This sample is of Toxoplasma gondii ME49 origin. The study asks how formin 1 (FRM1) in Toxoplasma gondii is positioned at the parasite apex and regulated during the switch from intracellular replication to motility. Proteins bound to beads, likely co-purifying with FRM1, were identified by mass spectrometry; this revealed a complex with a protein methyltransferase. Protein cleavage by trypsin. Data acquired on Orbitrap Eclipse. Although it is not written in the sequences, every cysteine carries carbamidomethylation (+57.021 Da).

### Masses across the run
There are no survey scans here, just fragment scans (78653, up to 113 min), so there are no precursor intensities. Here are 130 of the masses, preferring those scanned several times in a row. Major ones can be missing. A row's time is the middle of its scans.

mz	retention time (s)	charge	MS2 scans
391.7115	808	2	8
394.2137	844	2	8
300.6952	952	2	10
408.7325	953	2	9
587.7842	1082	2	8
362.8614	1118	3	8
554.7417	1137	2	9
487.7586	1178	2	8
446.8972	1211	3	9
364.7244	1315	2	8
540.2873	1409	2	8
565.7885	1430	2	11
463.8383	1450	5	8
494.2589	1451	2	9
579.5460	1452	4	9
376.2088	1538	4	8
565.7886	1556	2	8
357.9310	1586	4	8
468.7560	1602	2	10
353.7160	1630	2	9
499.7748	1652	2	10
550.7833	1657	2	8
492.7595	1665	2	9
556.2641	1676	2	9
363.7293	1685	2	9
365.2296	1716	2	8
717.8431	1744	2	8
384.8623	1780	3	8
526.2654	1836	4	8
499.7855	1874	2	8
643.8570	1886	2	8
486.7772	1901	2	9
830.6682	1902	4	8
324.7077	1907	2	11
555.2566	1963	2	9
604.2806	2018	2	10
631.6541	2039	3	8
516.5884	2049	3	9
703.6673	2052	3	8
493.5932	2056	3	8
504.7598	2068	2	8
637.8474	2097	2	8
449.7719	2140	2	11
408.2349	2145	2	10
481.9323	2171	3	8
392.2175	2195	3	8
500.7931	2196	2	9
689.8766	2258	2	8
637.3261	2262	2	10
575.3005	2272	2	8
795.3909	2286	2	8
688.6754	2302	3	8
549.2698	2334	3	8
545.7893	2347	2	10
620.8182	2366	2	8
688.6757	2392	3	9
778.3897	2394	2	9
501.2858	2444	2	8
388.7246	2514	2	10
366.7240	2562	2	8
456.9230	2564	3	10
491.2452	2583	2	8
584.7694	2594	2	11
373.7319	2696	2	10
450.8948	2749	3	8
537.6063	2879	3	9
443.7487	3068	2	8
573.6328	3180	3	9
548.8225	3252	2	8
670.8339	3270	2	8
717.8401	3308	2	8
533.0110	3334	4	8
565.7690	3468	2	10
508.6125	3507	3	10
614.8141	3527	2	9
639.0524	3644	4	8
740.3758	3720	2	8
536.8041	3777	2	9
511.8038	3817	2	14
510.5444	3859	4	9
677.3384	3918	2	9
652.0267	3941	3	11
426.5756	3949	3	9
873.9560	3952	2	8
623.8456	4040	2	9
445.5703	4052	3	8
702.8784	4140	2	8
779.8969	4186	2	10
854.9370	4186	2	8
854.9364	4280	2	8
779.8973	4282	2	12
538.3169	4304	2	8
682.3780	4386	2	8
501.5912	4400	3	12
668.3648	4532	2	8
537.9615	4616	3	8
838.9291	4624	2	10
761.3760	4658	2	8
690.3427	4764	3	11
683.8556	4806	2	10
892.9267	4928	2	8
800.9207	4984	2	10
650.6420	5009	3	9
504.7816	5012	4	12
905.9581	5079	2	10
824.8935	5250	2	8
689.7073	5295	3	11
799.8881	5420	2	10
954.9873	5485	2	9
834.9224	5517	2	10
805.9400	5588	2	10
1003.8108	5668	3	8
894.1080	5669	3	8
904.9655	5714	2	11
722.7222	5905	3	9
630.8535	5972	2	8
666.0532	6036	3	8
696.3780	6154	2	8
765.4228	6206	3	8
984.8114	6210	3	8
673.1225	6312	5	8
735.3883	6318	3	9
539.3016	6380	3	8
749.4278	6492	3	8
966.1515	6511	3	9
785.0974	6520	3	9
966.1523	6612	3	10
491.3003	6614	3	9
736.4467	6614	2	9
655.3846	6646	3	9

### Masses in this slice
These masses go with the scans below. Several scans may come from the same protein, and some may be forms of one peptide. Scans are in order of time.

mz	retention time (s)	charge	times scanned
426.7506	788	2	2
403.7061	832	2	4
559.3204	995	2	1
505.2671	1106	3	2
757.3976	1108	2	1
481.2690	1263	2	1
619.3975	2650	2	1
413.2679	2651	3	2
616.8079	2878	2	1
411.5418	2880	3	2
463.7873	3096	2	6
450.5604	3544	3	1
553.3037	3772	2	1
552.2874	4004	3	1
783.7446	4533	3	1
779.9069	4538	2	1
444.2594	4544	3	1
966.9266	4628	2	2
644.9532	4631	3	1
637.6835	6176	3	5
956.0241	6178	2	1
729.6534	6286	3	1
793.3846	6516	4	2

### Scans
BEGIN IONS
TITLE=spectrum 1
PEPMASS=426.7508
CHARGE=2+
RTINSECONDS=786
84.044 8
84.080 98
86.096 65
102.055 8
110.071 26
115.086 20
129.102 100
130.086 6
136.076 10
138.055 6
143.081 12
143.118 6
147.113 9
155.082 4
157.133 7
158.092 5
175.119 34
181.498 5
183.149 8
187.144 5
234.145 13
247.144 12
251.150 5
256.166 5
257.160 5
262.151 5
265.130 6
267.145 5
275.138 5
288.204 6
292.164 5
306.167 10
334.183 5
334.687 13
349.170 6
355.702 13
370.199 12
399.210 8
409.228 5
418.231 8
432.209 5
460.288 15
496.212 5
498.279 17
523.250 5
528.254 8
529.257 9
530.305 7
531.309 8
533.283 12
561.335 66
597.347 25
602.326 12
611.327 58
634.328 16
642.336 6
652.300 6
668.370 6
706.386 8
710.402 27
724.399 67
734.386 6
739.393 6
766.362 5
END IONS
Assignment: KYTSVVR [fairly high]
Assignments: 84.080 imm K-NH3, 136.076 imm Y, 158.092 y1-NH3, 175.119 y1, 257.160 y2-NH3, 275.138 b2-NH3, 292.164 b2, 460.288 y4, 561.335 y5, 706.386 y6-H2O, 724.399 y6

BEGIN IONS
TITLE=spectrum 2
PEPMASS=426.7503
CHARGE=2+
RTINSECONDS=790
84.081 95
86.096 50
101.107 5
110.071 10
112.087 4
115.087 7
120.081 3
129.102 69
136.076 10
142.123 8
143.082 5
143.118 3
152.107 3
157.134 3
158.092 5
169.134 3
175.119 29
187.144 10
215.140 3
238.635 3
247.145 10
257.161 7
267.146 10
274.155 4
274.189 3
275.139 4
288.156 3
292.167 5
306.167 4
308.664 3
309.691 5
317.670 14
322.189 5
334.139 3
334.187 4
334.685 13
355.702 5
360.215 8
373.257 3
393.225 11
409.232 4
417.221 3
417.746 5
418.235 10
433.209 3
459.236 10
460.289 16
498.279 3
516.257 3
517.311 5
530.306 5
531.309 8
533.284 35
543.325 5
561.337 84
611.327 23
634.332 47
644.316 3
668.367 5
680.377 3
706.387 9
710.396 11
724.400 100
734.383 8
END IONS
Same precursor as scan 1 and at about the same time. Shared peaks include scan 1's b2, y1, y4, y5 and y6.
Assignment: KYTSVVR [high]
Assignments: 84.081 imm K-NH3, 101.107 a1, 112.087 imm R-NH3, 136.076 imm Y, 158.092 y1-NH3, 175.119 y1, 257.161 y2-NH3, 274.155 b2-H2O, 274.189 y2, 275.139 b2-NH3, 288.156 int(TSV), 292.167 b2, 373.257 y3, 417.746 p-H2O^2, 418.235 p-NH3^2, 460.289 y4, 543.325 y5-H2O, 561.337 y5, 706.387 y6-H2O, 724.400 y6

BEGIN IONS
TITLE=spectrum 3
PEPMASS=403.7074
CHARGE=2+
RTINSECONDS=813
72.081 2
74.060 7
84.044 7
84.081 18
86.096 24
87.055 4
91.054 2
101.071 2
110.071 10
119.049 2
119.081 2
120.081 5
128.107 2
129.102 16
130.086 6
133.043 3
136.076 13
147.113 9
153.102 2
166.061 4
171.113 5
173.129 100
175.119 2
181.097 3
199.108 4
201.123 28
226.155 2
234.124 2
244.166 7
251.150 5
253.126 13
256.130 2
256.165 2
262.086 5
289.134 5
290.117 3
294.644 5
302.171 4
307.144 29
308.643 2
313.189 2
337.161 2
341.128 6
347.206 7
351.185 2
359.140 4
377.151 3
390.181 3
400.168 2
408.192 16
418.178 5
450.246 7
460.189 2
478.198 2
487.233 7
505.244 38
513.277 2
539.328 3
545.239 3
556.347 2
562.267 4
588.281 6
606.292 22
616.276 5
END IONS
Assignment: SLTPTCK [high]
Assignments: 74.060 imm T, 84.081 imm K-NH3, 86.096 imm L/I, 129.102 y1-H2O, 130.086 y1-NH3, 133.043 imm C(cam), 147.113 y1, 171.113 int(TP-CO), 173.129 a2, 181.097 int(TP-H2O), 199.108 int(TP), 201.123 b2, 253.126 y4^2, 262.086 int(TC), 289.134 y2-H2O, 290.117 y2-NH3, 294.644 y5-H2O^2, 302.171 b3, 307.144 y2, 341.128 int(PTC-H2O), 351.185 y6-H2O^2, 359.140 int(PTC), 390.181 y3-H2O, 408.192 y3, 460.189 int(TPTC), 487.233 y4-H2O, 505.244 y4, 588.281 y5-H2O, 606.292 y5

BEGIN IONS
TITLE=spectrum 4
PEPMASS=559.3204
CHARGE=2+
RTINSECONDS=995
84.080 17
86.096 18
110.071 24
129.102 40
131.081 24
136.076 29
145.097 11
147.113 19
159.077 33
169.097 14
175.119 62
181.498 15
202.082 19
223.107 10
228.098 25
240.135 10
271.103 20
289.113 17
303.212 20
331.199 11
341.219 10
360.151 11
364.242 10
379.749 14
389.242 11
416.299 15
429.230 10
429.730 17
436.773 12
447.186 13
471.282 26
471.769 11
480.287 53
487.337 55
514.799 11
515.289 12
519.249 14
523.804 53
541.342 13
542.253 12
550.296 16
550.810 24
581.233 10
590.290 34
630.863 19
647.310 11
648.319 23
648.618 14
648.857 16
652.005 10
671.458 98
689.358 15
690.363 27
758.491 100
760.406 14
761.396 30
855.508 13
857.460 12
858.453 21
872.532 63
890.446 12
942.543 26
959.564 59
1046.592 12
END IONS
Assignment: ASSNSLAAIKR [high]
Assignments: 84.080 imm K-NH3, 86.096 imm L/I, 131.081 a2, 159.077 b2, 175.119 y1, 202.082 int(SN), 228.098 b3-H2O, 271.103 int(SSN-H2O), 289.113 int(SSN), 303.212 y2, 360.151 b4, 379.749 y7^2, 416.299 y3, 436.773 y8^2, 447.186 b5, 471.282 y9-H2O^2, 471.769 y9-NH3^2, 480.287 y9^2, 487.337 y4, 514.799 y10-H2O^2, 515.289 y10-NH3^2, 523.804 y10^2, 541.342 y5-NH3, 542.253 b6-H2O, 550.810 p-NH3^2, 671.458 y6, 758.491 y7, 855.508 y8-NH3, 872.532 y8, 942.543 y9-NH3, 959.564 y9, 1046.592 y10

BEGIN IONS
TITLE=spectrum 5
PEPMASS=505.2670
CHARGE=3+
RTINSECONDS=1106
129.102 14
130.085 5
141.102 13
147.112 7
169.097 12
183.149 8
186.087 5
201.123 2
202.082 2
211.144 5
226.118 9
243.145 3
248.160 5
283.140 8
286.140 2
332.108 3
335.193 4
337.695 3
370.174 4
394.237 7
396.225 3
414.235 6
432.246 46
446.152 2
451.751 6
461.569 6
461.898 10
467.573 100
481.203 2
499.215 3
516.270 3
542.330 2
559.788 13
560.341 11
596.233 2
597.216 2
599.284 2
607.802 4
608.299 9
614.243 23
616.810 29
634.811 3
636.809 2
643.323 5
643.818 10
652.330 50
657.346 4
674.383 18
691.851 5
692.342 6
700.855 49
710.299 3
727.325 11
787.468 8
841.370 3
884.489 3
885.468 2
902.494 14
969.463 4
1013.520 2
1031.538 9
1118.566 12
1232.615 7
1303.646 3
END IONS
Assignment: LPANSEDLNKPSTK [high]
Assignments: 129.102 y1-H2O, 130.085 y1-NH3, 141.102 int(PA-CO), 147.112 y1, 169.097 int(PA), 183.149 a2, 186.087 int(AN), 202.082 int(NS), 211.144 b2, 243.145 int(NK), 248.160 y2, 283.140 int(PAN), 286.140 int(PST), 332.108 int(SED), 335.193 y3, 337.695 y6^2, 370.174 int(PANS), 394.237 y7^2, 396.225 b4, 414.235 y4-H2O, 432.246 y4, 446.152 int(NSED), 451.751 y8^2, 467.573 y13^3, 499.215 int(PANSE), 516.270 y9^2, 542.330 y5-H2O, 559.788 y10^2, 560.341 y5, 607.802 y11-H2O^2, 608.299 y11-NH3^2, 614.243 int(PANSED), 616.810 y11^2, 643.323 y12-H2O^2, 643.818 y12-NH3^2, 652.330 y12^2, 674.383 y6, 691.851 y13-H2O^2, 692.342 y13-NH3^2, 700.855 y13^2, 710.299 b7-NH3, 727.325 b7, 787.468 y7, 884.489 y8-H2O, 885.468 y8-NH3, 902.494 y8, 1013.520 y9-H2O, 1031.538 y9, 1118.566 y10, 1232.615 y11, 1303.646 y12

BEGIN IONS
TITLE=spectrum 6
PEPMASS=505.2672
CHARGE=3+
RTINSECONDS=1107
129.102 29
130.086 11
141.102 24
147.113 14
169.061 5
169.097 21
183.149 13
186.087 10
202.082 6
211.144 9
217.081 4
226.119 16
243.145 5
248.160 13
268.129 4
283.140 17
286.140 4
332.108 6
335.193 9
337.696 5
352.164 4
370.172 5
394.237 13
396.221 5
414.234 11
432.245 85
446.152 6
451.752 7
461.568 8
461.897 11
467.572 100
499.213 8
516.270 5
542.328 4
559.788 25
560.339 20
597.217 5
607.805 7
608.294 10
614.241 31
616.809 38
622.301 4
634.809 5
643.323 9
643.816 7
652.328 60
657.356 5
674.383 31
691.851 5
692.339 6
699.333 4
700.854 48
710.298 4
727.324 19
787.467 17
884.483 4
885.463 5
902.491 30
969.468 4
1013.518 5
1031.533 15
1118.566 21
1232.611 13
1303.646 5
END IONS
The same precursor as scan 5 and at about the same time. Shared peaks include scan 5's y10, y10^2, y11, y11^2, y12, y12^2, y13^2 and y13^3.
Assignment: LPANSEDLNKPSTK [high]
Assignments: 129.102 y1-H2O, 130.086 y1-NH3, 141.102 int(PA-CO), 147.113 y1, 169.097 int(PA), 183.149 a2, 186.087 int(AN), 202.082 int(NS), 211.144 b2, 217.081 int(SE), 243.145 int(NK), 248.160 y2, 268.129 int(PST-H2O), 283.140 int(PAN), 286.140 int(PST), 332.108 int(SED), 335.193 y3, 337.696 y6^2, 370.172 int(PANS), 394.237 y7^2, 396.221 b4, 414.234 y4-H2O, 432.245 y4, 446.152 int(NSED), 451.752 y8^2, 467.572 y13^3, 499.213 int(PANSE), 516.270 y9^2, 542.328 y5-H2O, 559.788 y10^2, 560.339 y5, 607.805 y11-H2O^2, 608.294 y11-NH3^2, 614.241 int(PANSED), 616.809 y11^2, 643.323 y12-H2O^2, 643.816 y12-NH3^2, 652.328 y12^2, 657.356 y6-NH3, 674.383 y6, 691.851 y13-H2O^2, 692.339 y13-NH3^2, 699.333 a7, 700.854 y13^2, 710.298 b7-NH3, 727.324 b7, 787.467 y7, 884.483 y8-H2O, 885.463 y8-NH3, 902.491 y8, 1013.518 y9-H2O, 1031.533 y9, 1118.566 y10, 1232.611 y11, 1303.646 y12

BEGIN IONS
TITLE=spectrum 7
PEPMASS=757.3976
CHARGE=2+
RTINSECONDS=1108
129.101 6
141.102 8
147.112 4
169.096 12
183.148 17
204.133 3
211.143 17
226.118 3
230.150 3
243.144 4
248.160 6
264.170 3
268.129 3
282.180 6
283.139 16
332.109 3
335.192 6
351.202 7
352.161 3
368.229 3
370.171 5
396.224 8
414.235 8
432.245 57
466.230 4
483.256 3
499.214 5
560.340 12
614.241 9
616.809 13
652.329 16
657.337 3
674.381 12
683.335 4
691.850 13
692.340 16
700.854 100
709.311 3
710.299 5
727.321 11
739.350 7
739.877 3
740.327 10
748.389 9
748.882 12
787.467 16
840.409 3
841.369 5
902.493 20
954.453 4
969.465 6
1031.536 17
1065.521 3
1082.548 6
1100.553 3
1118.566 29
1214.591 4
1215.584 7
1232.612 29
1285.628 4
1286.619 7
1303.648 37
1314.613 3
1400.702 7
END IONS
Same neutral mass as scan 6, at another charge and at about the same time. The peaks in common include that scan's y8, y9, y10, y11, y11^2, y12, y12^2 and y13^2.
Assignment: LPANSEDLNKPSTK [high]
Assignments: 129.101 y1-H2O, 141.102 int(PA-CO), 147.112 y1, 169.096 int(PA), 183.148 a2, 211.143 b2, 230.150 y2-H2O, 243.144 int(NK), 248.160 y2, 264.170 b3-H2O, 282.180 b3, 283.139 int(PAN), 332.109 int(SED), 335.192 y3, 368.229 a4, 370.171 int(PANS), 396.224 b4, 414.235 y4-H2O, 432.245 y4, 466.230 b5-NH3, 483.256 b5, 499.214 int(PANSE), 560.340 y5, 614.241 int(PANSED), 616.809 y11^2, 652.329 y12^2, 674.381 y6, 691.850 y13-H2O^2, 692.340 y13-NH3^2, 700.854 y13^2, 709.311 b7-H2O, 710.299 b7-NH3, 727.321 b7, 748.389 p-H2O^2, 748.882 p-NH3^2, 787.467 y7, 840.409 b8, 902.493 y8, 954.453 b9, 1031.536 y9, 1065.521 b10-NH3, 1082.548 b10, 1100.553 y10-H2O, 1118.566 y10, 1214.591 y11-H2O, 1215.584 y11-NH3, 1232.612 y11, 1285.628 y12-H2O, 1286.619 y12-NH3, 1303.648 y12, 1400.702 y13

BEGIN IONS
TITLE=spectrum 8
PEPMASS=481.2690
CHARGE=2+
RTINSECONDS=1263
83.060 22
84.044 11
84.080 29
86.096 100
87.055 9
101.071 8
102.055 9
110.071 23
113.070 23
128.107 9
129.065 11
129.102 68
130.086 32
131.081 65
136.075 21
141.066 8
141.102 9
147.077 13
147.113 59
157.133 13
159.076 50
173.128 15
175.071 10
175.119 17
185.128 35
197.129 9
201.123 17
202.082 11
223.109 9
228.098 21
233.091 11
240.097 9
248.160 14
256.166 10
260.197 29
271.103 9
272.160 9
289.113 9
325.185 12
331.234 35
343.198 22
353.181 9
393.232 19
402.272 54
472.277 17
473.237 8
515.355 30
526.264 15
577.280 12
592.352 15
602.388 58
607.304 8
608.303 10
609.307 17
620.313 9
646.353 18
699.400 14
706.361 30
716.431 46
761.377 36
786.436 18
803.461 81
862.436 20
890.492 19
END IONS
Against scan 4, this peptide measures about 156.10 Da lighter. Shared peaks include that scan's b2. Moved by the same mass: that scan's y2 to 147.113 (y1 here), y3 to 260.197 (y2 here), y4 to 331.234 (y3 here), y6 to 515.355 (y5 here), y7 to 602.388 (y6 here).
Assignment: ASSNSLAAIK [high]
Assignments: 84.080 imm K-NH3, 86.096 imm L/I, 87.055 imm N, 129.102 y1-H2O, 130.086 y1-NH3, 131.081 a2, 141.066 b2-H2O, 147.077 int(SS-CO), 147.113 y1, 157.133 int(LA-CO), 159.076 b2, 173.128 int(SL-CO), 175.071 int(SS), 185.128 int(LA), 201.123 int(SL), 202.082 int(SN), 228.098 b3-H2O, 256.166 int(LAA), 260.197 y2, 271.103 int(SSN-H2O), 272.160 int(SLA), 289.113 int(SSN), 331.234 y3, 343.198 int(SLAA), 393.232 y8-H2O^2, 402.272 y4, 515.355 y5, 602.388 y6, 699.400 y7-NH3, 716.431 y7, 786.436 y8-NH3, 803.461 y8, 890.492 y9

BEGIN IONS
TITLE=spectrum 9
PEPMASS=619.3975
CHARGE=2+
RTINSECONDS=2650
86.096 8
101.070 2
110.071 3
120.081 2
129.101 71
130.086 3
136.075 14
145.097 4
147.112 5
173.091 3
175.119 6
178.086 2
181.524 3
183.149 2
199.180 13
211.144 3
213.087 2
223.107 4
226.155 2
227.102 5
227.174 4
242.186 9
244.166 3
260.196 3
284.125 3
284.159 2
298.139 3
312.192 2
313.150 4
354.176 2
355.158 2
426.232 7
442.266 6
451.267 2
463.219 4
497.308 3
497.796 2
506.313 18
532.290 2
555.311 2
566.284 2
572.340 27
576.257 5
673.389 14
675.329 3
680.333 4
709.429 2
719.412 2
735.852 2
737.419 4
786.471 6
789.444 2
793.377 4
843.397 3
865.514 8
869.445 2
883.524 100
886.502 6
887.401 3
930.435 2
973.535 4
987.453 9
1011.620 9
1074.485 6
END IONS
Assignment: LLKPLTPSQLK [high]
Assignments: 86.096 imm L/I, 101.070 imm Q, 129.101 y1-H2O, 130.086 y1-NH3, 147.112 y1, 183.149 int(PL-CO), 199.180 a2, 211.144 int(PL), 226.155 int(KP), 227.174 b2, 242.186 y2-H2O, 260.196 y2, 312.192 int(PLT), 313.150 int(PSQ), 426.232 int(PSQL), 442.266 y8^2, 497.308 y9-H2O^2, 497.796 y9-NH3^2, 506.313 y9^2, 555.311 y5-NH3, 572.340 y5, 673.389 y6, 786.471 y7, 865.514 y8-H2O, 883.524 y8, 1011.620 y9

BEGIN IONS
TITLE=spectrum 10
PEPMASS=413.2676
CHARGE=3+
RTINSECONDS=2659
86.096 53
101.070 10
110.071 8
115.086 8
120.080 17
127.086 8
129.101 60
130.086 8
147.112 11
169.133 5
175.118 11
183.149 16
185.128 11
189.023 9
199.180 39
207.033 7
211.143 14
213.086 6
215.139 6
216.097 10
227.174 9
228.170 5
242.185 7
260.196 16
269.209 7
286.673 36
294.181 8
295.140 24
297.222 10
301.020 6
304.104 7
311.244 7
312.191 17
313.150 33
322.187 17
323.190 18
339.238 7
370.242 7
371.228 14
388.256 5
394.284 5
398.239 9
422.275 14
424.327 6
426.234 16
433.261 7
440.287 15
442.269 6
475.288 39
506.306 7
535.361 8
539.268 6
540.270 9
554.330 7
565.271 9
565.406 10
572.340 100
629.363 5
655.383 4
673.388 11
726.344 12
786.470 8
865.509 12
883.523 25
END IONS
Same neutral mass as scan 9, in a different charge state and at about the same time. Shared peaks include scan 9's y1, y2, y5, y6, y7, y8, y8^2 and y9^2.
Assignment: LLKPLTPSQLK [high]
Assignments: 86.096 imm L/I, 101.070 imm Q, 129.101 y1-H2O, 130.086 y1-NH3, 147.112 y1, 169.133 b3-H2O^2, 183.149 int(PL-CO), 199.180 a2, 211.143 int(PL), 215.139 int(LT), 216.097 int(SQ), 227.174 b2, 242.185 y2-H2O, 260.196 y2, 286.673 y5^2, 294.181 int(PLT-H2O), 295.140 int(PSQ-H2O), 312.191 int(PLT), 313.150 int(PSQ), 339.238 int(LKP), 370.242 y3-H2O, 371.228 y3-NH3, 388.256 y3, 426.234 int(PSQL), 433.261 y8-H2O^2, 440.287 int(KPLT), 442.269 y8^2, 475.288 y4, 506.306 y9^2, 554.330 y5-H2O, 565.406 b5, 572.340 y5, 655.383 y6-H2O, 673.388 y6, 786.470 y7, 865.509 y8-H2O, 883.523 y8

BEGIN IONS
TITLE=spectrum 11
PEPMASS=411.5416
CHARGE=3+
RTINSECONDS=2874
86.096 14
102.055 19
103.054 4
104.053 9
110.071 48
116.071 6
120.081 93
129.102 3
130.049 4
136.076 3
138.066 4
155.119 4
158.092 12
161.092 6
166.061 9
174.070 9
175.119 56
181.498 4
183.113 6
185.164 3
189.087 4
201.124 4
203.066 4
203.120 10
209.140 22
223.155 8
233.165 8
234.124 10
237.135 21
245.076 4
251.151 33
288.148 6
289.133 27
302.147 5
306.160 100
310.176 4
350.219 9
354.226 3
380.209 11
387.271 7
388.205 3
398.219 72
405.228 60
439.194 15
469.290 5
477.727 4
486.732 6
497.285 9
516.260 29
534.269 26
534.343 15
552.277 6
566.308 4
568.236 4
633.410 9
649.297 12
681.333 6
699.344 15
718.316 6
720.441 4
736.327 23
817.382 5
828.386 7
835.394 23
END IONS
Assignment: FLHVSDEVMR [high]
Assignments: 86.096 imm L/I, 102.055 imm E, 104.053 imm M, 110.071 imm H, 120.081 imm F, 158.092 y1-NH3, 175.119 y1, 203.066 int(SD), 203.120 y3^2, 209.140 int(HV-CO), 223.155 int(LH-CO), 233.165 a2, 237.135 int(HV), 245.076 int(DE), 251.151 int(LH), 288.148 y2-H2O, 289.133 y2-NH3, 306.160 y2, 350.219 int(LHV), 380.209 b3-H2O, 388.205 y3-NH3, 398.219 b3, 405.228 y3, 439.194 int(HVSD), 469.290 a4, 477.727 y8-H2O^2, 486.732 y8^2, 497.285 b4, 516.260 y4-H2O, 534.269 y4, 566.308 b5-H2O, 649.297 y5, 681.333 b6-H2O, 699.344 b6, 718.316 y6-H2O, 736.327 y6, 817.382 y7-H2O, 828.386 b7, 835.394 y7

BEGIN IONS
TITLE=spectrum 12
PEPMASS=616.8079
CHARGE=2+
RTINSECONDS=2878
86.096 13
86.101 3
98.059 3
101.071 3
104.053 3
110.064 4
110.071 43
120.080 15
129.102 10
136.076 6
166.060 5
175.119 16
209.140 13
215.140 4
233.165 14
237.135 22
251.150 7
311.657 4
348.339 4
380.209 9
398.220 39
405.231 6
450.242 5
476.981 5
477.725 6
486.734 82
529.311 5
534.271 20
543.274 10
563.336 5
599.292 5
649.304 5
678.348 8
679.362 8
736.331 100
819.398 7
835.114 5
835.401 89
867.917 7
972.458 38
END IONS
The same neutral mass as scan 11, at another charge and at about the same time. Recurring here: that scan's b3, y1, y3, y4, y5, y6, y7 and y8^2.
Assignment: FLHVSDEVMR [high]
Assignments: 86.096 imm L/I, 104.053 imm M, 110.071 imm H, 120.080 imm F, 175.119 y1, 209.140 int(HV-CO), 233.165 a2, 237.135 int(HV), 251.150 int(LH), 380.209 b3-H2O, 398.220 b3, 405.231 y3, 477.725 y8-H2O^2, 486.734 y8^2, 534.271 y4, 543.274 y9^2, 649.304 y5, 736.331 y6, 835.401 y7, 972.458 y8

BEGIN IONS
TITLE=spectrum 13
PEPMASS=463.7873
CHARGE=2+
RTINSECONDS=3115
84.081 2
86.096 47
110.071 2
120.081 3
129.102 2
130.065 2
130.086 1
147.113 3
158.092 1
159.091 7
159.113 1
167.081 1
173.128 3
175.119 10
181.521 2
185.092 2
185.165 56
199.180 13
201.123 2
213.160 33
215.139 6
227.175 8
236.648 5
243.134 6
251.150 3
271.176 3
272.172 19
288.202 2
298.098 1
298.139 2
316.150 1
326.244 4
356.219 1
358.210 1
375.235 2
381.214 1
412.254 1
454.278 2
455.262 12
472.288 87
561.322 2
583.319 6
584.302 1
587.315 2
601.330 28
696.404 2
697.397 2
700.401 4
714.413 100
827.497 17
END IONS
Assignment: VLLEPSIR [high]
Assignments: 86.096 imm L/I, 158.092 y1-NH3, 167.081 int(PS-H2O), 173.128 int(SI-CO), 175.119 y1, 185.092 int(PS), 185.165 a2, 199.180 int(LL-CO), 201.123 int(SI), 213.160 b2, 215.139 int(LE-CO), 227.175 int(LL), 236.648 y4^2, 243.134 int(LE), 271.176 y2-NH3, 288.202 y2, 326.244 b3, 356.219 int(LLE), 358.210 y3-NH3, 375.235 y3, 454.278 y4-H2O, 455.262 y4-NH3, 472.288 y4, 583.319 y5-H2O, 584.302 y5-NH3, 601.330 y5, 696.404 y6-H2O, 714.413 y6, 827.497 y7

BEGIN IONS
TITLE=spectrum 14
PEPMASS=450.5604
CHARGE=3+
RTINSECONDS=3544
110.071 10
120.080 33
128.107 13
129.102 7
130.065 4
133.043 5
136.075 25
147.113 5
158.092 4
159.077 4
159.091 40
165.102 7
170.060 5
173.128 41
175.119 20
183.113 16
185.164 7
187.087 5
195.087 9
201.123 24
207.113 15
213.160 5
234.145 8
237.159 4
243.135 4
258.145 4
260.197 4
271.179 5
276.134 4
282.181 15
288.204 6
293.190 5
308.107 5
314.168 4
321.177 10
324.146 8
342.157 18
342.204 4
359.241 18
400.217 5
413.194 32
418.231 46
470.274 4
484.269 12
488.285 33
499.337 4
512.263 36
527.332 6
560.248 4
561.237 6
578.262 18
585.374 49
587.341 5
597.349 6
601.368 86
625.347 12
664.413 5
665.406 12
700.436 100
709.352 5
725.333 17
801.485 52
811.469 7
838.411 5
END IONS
Assignment: HGFAVLFCPSSK [high]
Assignments: 110.071 imm H, 120.080 imm F, 129.102 y1-H2O, 133.043 imm C(cam), 147.113 y1, 195.087 b2, 234.145 y2, 276.134 int(GFA), 321.177 y3, 324.146 b3-H2O, 342.157 b3, 400.217 y4-H2O, 413.194 b4, 418.231 y4, 484.269 a5, 512.263 b5, 560.248 y5-H2O, 561.237 y5-NH3, 578.262 y5, 597.349 a6, 625.347 b6, 725.333 y6, 838.411 y7
Apparently also in the isolation window: VTVLEALR (2+, m/z 450.78): 175.119 y1, 201.123 b2, 288.204 y2, 359.241 y3, 488.285 y4, 601.368 y5, 700.436 y6, 801.485 y7

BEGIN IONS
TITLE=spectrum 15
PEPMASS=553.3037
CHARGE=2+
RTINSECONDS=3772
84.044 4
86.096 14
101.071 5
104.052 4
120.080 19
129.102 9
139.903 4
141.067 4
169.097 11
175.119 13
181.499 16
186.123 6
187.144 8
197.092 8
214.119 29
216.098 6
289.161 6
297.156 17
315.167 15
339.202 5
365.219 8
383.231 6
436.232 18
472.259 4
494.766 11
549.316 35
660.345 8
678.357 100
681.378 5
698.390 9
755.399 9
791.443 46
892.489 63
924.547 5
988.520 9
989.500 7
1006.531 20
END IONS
Assignment: VNTIELFNR [high]
Assignments: 84.044 imm E-H2O, 86.096 imm L/I, 120.080 imm F, 175.119 y1, 186.123 a2, 197.092 b2-NH3, 214.119 b2, 216.098 int(NT), 289.161 y2, 297.156 b3-H2O, 315.167 b3, 436.232 y3, 494.766 y8-H2O^2, 549.316 y4, 660.345 y5-H2O, 678.357 y5, 791.443 y6, 892.489 y7, 988.520 y8-H2O, 989.500 y8-NH3, 1006.531 y8

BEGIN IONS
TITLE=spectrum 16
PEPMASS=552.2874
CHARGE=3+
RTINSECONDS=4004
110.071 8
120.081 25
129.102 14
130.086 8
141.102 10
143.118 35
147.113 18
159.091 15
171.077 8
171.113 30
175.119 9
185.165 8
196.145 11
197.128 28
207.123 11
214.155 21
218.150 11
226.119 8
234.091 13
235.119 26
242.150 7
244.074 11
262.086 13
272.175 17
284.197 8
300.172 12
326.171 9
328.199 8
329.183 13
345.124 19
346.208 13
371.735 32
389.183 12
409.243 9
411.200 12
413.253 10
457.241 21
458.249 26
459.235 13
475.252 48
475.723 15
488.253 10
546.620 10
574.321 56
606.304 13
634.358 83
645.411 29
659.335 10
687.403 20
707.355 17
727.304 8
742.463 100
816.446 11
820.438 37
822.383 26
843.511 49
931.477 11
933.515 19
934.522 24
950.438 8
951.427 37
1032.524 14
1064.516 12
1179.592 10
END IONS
Assignment: QLPHFTDELVEQAK [high]
Assignments: 110.071 imm H, 120.081 imm F, 129.102 y1-H2O, 130.086 y1-NH3, 147.113 y1, 207.123 int(PH-CO), 214.155 a2, 218.150 y2, 235.119 int(PH), 242.150 b2, 328.199 y3-H2O, 329.183 y3-NH3, 346.208 y3, 411.200 b7-H2O^2, 457.241 y4-H2O, 458.249 b4-H2O, 459.235 b4-NH3, 475.252 y4, 475.723 b8-H2O^2, 574.321 y5, 606.304 b5-NH3, 687.403 y6, 707.355 y12^2, 727.304 int(PHFTDE), 816.446 y7, 822.383 b7-NH3, 931.477 y8, 950.438 b8-H2O, 951.427 b8-NH3, 1032.524 y9, 1064.516 b9-NH3, 1179.592 y10

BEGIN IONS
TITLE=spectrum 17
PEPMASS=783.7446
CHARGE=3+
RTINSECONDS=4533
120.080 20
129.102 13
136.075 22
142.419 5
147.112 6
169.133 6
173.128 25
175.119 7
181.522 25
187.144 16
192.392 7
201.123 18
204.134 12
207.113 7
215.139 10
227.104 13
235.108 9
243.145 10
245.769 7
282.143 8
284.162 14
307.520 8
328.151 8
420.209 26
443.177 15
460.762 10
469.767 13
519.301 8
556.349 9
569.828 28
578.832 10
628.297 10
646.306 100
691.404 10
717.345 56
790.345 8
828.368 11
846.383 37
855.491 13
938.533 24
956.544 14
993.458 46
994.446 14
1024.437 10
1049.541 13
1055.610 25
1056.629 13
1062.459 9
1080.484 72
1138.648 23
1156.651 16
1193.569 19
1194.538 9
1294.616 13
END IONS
Assignment: LSLNKPTTTVTLSFEAPETDGK [high]
Assignments: 120.080 imm F, 129.102 y1-H2O, 147.112 y1, 173.128 a2, 187.144 int(TL-CO), 201.123 b2, 204.134 y2, 207.113 int(SF-CO), 215.139 int(TL), 227.104 int(PE), 235.108 int(SF), 243.145 int(NK), 328.151 int(PET), 420.209 y4, 443.177 int(PETD), 469.767 b9-H2O^2, 519.301 b10-H2O^2, 556.349 b5, 569.828 b11-H2O^2, 578.832 b11^2, 628.297 y6-H2O, 646.306 y6, 717.345 y7, 828.368 y8-H2O, 846.383 y8, 855.491 b8, 938.533 b9-H2O, 956.544 b9, 993.458 y9, 1055.610 b10, 1080.484 y10, 1138.648 b11-H2O, 1156.651 b11, 1193.569 y11, 1294.616 y12

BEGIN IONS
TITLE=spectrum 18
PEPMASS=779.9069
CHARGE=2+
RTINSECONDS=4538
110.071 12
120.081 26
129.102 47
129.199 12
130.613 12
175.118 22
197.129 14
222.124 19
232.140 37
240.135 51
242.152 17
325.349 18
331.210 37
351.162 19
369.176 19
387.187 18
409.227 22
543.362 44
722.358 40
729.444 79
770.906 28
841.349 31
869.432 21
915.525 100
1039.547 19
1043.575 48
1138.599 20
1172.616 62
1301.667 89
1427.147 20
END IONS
Assignment: EKEEQWWLVVGR [high]
Assignments: 175.118 y1, 232.140 y2, 240.135 b2-H2O, 331.210 y3, 369.176 b3-H2O, 387.187 b3, 543.362 y5, 729.444 y6, 770.906 p-H2O^2, 915.525 y7, 1043.575 y8, 1172.616 y9, 1301.667 y10

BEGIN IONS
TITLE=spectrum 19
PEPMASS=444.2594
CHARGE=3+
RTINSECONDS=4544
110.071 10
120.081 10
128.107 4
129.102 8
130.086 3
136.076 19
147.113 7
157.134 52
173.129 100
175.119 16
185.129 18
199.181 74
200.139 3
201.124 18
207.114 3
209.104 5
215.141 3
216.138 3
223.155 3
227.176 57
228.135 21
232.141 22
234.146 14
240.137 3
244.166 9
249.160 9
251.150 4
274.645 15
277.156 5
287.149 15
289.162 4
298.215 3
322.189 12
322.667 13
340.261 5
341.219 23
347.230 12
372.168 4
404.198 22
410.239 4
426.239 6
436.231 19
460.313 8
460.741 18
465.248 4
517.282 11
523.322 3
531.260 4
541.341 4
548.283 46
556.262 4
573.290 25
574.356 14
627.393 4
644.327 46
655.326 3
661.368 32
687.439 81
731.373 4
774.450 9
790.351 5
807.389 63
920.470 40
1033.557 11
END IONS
Assignment: ALILLYAHFNR [high]
Assignments: 110.071 imm H, 120.081 imm F, 136.076 imm Y, 157.134 a2, 175.119 y1, 185.129 b2, 209.104 int(AH), 249.160 int(LY-CO), 277.156 int(LY), 287.149 y4^2, 289.162 y2, 298.215 b3, 322.667 y5^2, 372.168 int(YAH), 404.198 y6^2, 436.231 y3, 460.741 y7^2, 517.282 y8^2, 556.262 y4-NH3, 573.290 y4, 644.327 y5, 687.439 b6, 807.389 y6, 920.470 y7, 1033.557 y8
Apparently also in the isolation window: LLLPEFR (2+, m/z 444.27): 227.176 b2, 322.189 y2, 340.261 b3, 548.283 y4, 661.368 y5, 774.450 y6

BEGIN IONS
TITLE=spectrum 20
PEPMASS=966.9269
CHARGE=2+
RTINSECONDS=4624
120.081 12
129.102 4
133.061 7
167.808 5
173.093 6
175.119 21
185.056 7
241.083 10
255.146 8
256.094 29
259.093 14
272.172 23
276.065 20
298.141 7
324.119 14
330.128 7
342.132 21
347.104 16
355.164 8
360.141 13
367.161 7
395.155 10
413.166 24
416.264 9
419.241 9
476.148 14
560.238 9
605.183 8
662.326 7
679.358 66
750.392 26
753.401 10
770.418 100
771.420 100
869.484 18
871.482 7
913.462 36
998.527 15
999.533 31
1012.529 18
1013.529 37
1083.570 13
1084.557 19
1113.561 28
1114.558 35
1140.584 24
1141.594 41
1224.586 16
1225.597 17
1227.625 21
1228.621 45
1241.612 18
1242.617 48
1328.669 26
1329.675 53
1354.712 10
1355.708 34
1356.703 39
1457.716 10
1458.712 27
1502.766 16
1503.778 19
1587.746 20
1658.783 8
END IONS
Assignment: DCAEETSGAVYAPYFPR [high]
Assignments: 120.081 imm F, 175.119 y1, 255.146 y2-NH3, 272.172 y2, 276.065 b2, 330.128 int(AEE), 347.104 b3, 419.241 y3, 476.148 b4, 605.183 b5, 662.326 y5-NH3, 679.358 y5, 750.392 y6, 913.462 y7, 1012.529 y8, 1083.570 y9, 1140.584 y10, 1227.625 y11, 1328.669 y12, 1457.716 y13
Apparently also in the isolation window: EETAFLQDEVPGAELQR (2+, m/z 966.47): 259.093 b2, 360.141 b3, 416.264 y3, 770.418 y7, 869.484 y8, 998.527 y9, 1113.561 y10, 1241.612 y11

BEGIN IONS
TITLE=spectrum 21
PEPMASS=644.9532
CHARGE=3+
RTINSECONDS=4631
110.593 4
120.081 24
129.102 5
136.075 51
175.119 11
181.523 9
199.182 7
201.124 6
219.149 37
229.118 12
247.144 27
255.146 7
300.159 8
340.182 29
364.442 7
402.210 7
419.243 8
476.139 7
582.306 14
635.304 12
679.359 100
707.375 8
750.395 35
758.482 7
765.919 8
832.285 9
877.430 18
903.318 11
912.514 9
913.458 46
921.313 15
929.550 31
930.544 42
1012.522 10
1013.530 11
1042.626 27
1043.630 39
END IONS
Same neutral mass as scan 20, at another charge and at about the same time. Recurring here: scan 20's b4, y1, y3, y5, y6, y7 and y8.
Assignment: DCAEETSGAVYAPYFPR [high]
Assignments: 120.081 imm F, 136.075 imm Y, 175.119 y1, 255.146 y2-NH3, 340.182 y5^2, 402.210 y3-NH3, 419.243 y3, 476.139 b4, 582.306 y4, 679.359 y5, 750.395 y6, 832.285 b8-H2O, 903.318 b9-H2O, 913.458 y7, 921.313 b9, 1012.522 y8, 1013.530 y8 isotope

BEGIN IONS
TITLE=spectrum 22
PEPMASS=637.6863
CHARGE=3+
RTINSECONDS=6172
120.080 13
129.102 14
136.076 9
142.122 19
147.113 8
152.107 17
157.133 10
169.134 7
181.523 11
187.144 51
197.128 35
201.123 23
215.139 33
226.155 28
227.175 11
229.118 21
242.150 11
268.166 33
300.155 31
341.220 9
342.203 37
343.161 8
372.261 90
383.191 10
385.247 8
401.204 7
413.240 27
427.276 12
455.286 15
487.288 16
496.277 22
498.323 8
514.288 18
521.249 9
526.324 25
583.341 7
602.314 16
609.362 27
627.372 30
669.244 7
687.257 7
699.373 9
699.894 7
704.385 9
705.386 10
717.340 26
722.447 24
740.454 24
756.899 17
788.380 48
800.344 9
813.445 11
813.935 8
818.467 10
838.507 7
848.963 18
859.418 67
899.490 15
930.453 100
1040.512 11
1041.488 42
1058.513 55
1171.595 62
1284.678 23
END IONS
Assignment: LTAIDLLLQAAADDDPKK [high]
Assignments: 129.102 y1-H2O, 147.113 y1, 187.144 a2, 197.128 b2-H2O, 201.123 int(ID-CO), 215.139 b2, 226.155 int(PK), 227.175 int(LL), 229.118 int(ID), 242.150 int(LQ), 268.166 b3-H2O, 300.155 int(AID), 342.203 int(IDL), 372.261 y3, 401.204 int(TAID), 413.240 int(AIDL), 455.286 int(IDLL), 487.288 y4, 496.277 b5-H2O, 514.288 b5, 521.249 y10-NH3^2, 602.314 y5, 609.362 b6-H2O, 627.372 b6, 717.340 y6, 722.447 b7-H2O, 740.454 b7, 756.899 y14^2, 788.380 y7, 813.445 y15^2, 848.963 y16^2, 859.418 y8, 899.490 y17^2, 930.453 y9, 1041.488 y10-NH3, 1058.513 y10, 1171.595 y11, 1284.678 y12

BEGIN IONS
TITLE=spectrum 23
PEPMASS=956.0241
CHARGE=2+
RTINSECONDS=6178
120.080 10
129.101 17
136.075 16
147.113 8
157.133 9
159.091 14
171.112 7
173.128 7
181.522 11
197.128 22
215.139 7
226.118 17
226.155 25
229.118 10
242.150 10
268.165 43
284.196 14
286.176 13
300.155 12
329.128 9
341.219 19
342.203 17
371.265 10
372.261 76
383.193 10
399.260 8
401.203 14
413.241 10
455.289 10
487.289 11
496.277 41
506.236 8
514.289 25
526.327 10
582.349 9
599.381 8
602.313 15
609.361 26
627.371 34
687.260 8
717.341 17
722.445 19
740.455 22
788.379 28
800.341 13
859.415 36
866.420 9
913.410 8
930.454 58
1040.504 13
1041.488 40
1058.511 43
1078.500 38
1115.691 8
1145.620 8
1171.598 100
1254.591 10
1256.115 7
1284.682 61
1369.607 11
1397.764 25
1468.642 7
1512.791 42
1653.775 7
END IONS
The same neutral mass as scan 22, in a different charge state and at about the same time. The peaks in common include that scan's y5, y6, y7, y8, y9, y10, y11 and y12.
Assignment: LTAIDLLLQAAADDDPKK [high]
Assignments: 129.101 y1-H2O, 147.113 y1, 197.128 b2-H2O, 215.139 b2, 226.155 int(PK), 229.118 int(ID), 242.150 int(LQ), 268.165 b3-H2O, 286.176 b3, 300.155 int(AID), 342.203 int(IDL), 371.265 a4, 372.261 y3, 399.260 b4, 401.203 int(TAID), 413.241 int(AIDL), 455.289 int(IDLL), 487.289 y4, 496.277 b5-H2O, 514.289 b5, 599.381 a6, 602.313 y5, 609.361 b6-H2O, 627.371 b6, 717.341 y6, 722.445 b7-H2O, 740.455 b7, 788.379 y7, 859.415 y8, 930.454 y9, 1040.504 y10-H2O, 1041.488 y10-NH3, 1058.511 y10, 1171.598 y11, 1284.682 y12, 1397.764 y13, 1512.791 y14

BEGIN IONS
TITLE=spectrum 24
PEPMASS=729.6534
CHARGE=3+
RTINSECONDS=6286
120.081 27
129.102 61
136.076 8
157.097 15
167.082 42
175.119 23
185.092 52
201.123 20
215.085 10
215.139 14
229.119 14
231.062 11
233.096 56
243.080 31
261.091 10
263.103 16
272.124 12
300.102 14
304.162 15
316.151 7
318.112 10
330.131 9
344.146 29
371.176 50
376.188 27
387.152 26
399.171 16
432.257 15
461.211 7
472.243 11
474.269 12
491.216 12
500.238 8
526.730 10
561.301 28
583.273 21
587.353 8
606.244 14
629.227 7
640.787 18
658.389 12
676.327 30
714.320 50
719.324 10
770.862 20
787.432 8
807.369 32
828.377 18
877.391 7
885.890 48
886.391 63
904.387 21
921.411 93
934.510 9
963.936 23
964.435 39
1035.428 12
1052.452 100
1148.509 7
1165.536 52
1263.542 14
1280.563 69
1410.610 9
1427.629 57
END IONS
Assignment: EMGVDDIFDLMNMDEKER [high]
Assignments: 120.081 imm F, 129.102 int(GV-CO), 157.097 int(GV), 175.119 y1, 201.123 int(DI-CO), 229.119 int(DI), 231.062 int(DD), 233.096 a2, 243.080 b2-H2O, 261.091 b2, 263.103 int(FD), 272.124 int(GVD), 300.102 b3-H2O, 304.162 y2, 318.112 b3, 330.131 int(VDD), 344.146 int(DDI), 376.188 int(DIF), 387.152 int(GVDD), 399.171 b4-H2O, 432.257 y3, 461.211 y7^2, 491.216 int(DDIF), 526.730 y8^2, 561.301 y4, 583.273 y9^2, 629.227 b6-H2O, 640.787 y10^2, 676.327 y5, 714.320 y11^2, 770.862 y12^2, 807.369 y6, 828.377 y13^2, 885.890 y14^2, 886.391 y14^2 isotope, 904.387 y7-NH3, 921.411 y7, 963.936 y16^2, 964.435 y16^2 isotope, 1035.428 y8-NH3, 1052.452 y8, 1148.509 y9-NH3, 1165.536 y9, 1263.542 y10-NH3, 1280.563 y10, 1410.610 y11-NH3, 1427.629 y11

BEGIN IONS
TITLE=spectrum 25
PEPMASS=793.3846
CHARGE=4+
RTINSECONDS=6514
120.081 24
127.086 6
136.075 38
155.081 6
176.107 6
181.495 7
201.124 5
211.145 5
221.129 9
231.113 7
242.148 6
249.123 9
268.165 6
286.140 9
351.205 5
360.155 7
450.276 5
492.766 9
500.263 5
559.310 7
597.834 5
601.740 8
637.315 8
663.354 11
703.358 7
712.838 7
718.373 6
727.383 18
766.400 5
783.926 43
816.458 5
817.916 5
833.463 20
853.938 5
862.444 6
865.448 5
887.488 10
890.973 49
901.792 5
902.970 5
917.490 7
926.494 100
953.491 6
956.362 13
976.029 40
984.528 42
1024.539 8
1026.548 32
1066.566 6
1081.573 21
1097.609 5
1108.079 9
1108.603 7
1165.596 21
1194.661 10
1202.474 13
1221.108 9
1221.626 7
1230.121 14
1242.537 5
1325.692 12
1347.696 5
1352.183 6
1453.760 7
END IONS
Assignment: FTENGYEDYTVADVLQMLGHATRPSIDK [high]
Assignments: 120.081 imm F, 136.075 imm Y, 201.124 int(TV), 221.129 a2, 231.113 b2-H2O, 242.148 int(LQ), 249.123 b2, 286.140 int(VAD), 360.155 b3-H2O, 559.310 y5, 597.834 y11^2, 663.354 y12^2, 718.373 y13-H2O^2, 727.383 y13^2, 783.926 y14^2, 816.458 y7, 833.463 y15^2, 887.488 y8, 890.973 y16^2, 917.490 y17-H2O^2, 926.494 y17^2, 956.362 b8, 976.029 y18^2, 1026.548 y19^2, 1081.573 y10, 1108.079 y20^2, 1165.596 y21^2, 1194.661 y11, 1202.474 b10-H2O, 1221.108 y22-H2O^2, 1230.121 y22^2, 1325.692 y12, 1453.760 y13

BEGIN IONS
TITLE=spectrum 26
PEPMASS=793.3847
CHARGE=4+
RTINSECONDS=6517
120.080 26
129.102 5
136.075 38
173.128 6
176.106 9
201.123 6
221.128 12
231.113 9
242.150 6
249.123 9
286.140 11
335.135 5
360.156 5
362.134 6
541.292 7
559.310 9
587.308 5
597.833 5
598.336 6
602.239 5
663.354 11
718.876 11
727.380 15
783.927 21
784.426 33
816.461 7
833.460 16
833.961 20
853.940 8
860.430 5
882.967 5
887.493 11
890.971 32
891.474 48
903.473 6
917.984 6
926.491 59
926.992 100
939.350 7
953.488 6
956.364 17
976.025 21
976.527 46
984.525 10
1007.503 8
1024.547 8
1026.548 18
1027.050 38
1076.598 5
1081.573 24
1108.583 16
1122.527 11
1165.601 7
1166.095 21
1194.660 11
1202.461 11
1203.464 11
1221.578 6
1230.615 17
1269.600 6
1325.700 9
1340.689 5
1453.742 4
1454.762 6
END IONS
Same precursor as scan 25 and at about the same time. The peaks in common include that scan's y13^2, y14^2, y15^2, y16^2, y17^2, y18^2, y19^2 and y21^2.
Assignment: FTENGYEDYTVADVLQMLGHATRPSIDK [high]
Assignments: 120.080 imm F, 129.102 y1-H2O, 136.075 imm Y, 173.128 int(TV-CO), 201.123 int(TV), 221.128 a2, 231.113 b2-H2O, 242.150 int(LQ), 249.123 b2, 286.140 int(VAD), 335.135 int(NGY), 360.156 b3-H2O, 541.292 y10^2, 559.310 y5, 597.833 y11^2, 598.336 y11^2 isotope, 663.354 y12^2, 718.876 y13-NH3^2, 727.380 y13^2, 783.927 y14^2, 784.426 y14^2 isotope, 816.461 y7, 833.460 y15^2, 833.961 y15^2 isotope, 887.493 y8, 890.971 y16^2, 891.474 y16^2 isotope, 917.984 y17-NH3^2, 926.491 y17^2, 926.992 y17^2 isotope, 956.364 b8, 976.025 y18^2, 976.527 y18^2 isotope, 1024.547 y9, 1026.548 y19^2, 1027.050 y19^2 isotope, 1081.573 y10, 1165.601 y21^2, 1194.660 y11, 1202.461 b10-H2O, 1203.464 b10-H2O isotope, 1325.700 y12

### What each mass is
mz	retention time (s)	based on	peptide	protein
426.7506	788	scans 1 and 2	KYTSVVR	Activating signal cointegrator 1 complex subunit 3 family 1 ASCC3L1, putative (S8G5E6)
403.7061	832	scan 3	SLTPTCK	Activating signal cointegrator 1 complex subunit 3 family 1 ASCC3L1, putative (S8G5E6)
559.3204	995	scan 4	ASSNSLAAIKR	Activating signal cointegrator 1 complex subunit 3 family 1 ASCC3L1, putative (S8G5E6)
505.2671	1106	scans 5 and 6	LPANSEDLNKPSTK	Activating signal cointegrator 1 complex subunit 3 family 1 ASCC3L1, putative (S8G5E6)
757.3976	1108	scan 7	LPANSEDLNKPSTK	Activating signal cointegrator 1 complex subunit 3 family 1 ASCC3L1, putative (S8G5E6)
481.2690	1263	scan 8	ASSNSLAAIK	Activating signal cointegrator 1 complex subunit 3 family 1 ASCC3L1, putative (S8G5E6)
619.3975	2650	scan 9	LLKPLTPSQLK	Activating signal cointegrator 1 complex subunit 3 family 1 ASCC3L1, putative (S8G5E6)
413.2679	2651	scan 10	LLKPLTPSQLK	Activating signal cointegrator 1 complex subunit 3 family 1 ASCC3L1, putative (S8G5E6)
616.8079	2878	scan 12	FLHVSDEVMR	Activating signal cointegrator 1 complex subunit 3 family 1 ASCC3L1, putative (S8G5E6)
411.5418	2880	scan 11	FLHVSDEVMR	Activating signal cointegrator 1 complex subunit 3 family 1 ASCC3L1, putative (S8G5E6)
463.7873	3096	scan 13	VLLEPSIR	Activating signal cointegrator 1 complex subunit 3 family 1 ASCC3L1, putative (S8G5E6)
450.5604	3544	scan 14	HGFAVLFCPSSK	Activating signal cointegrator 1 complex subunit 3 family 1 ASCC3L1, putative (S8G5E6)
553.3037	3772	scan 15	VNTIELFNR	Activating signal cointegrator 1 complex subunit 3 family 1 ASCC3L1, putative (S8G5E6)
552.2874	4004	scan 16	QLPHFTDELVEQAK	Activating signal cointegrator 1 complex subunit 3 family 1 ASCC3L1, putative (S8G5E6)
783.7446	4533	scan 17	LSLNKPTTTVTLSFEAPETDGK	Activating signal cointegrator 1 complex subunit 3 family 1 ASCC3L1, putative (S8G5E6)
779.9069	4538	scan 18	EKEEQWWLVVGR	Activating signal cointegrator 1 complex subunit 3 family 1 ASCC3L1, putative (S8G5E6)
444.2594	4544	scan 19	ALILLYAHFNR	Activating signal cointegrator 1 complex subunit 3 family 1 ASCC3L1, putative (S8G5E6)
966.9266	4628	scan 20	DCAEETSGAVYAPYFPR	Activating signal cointegrator 1 complex subunit 3 family 1 ASCC3L1, putative (S8G5E6)
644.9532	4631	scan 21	DCAEETSGAVYAPYFPR	Activating signal cointegrator 1 complex subunit 3 family 1 ASCC3L1, putative (S8G5E6)
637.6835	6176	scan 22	LTAIDLLLQAAADDDPKK	Activating signal cointegrator 1 complex subunit 3 family 1 ASCC3L1, putative (S8G5E6)
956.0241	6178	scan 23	LTAIDLLLQAAADDDPKK	Activating signal cointegrator 1 complex subunit 3 family 1 ASCC3L1, putative (S8G5E6)
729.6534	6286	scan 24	EMGVDDIFDLMNMDEKER	Activating signal cointegrator 1 complex subunit 3 family 1 ASCC3L1, putative (S8G5E6)
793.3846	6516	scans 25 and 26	FTENGYEDYTVADVLQMLGHATRPSIDK	Activating signal cointegrator 1 complex subunit 3 family 1 ASCC3L1, putative (S8G5E6)

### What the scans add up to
- Scans 1, 2, 3, 4, 5, 6, 7, 8, 9, 10, 11, 12, 13, 14, 15, 16, 17, 18, 19, 20, 21, 22, 23, 24, 25 and 26: 18 peptides of Activating signal cointegrator 1 complex subunit 3 family 1 ASCC3L1, putative (TGME49_223390, S8G5E6). These scans cover residues 1636-1670, 1734-1773, 1889-1904, 1942-1966, 1979-1986, 2036-2067, 2070-2080 and 2119-2180 of its 2207 residues.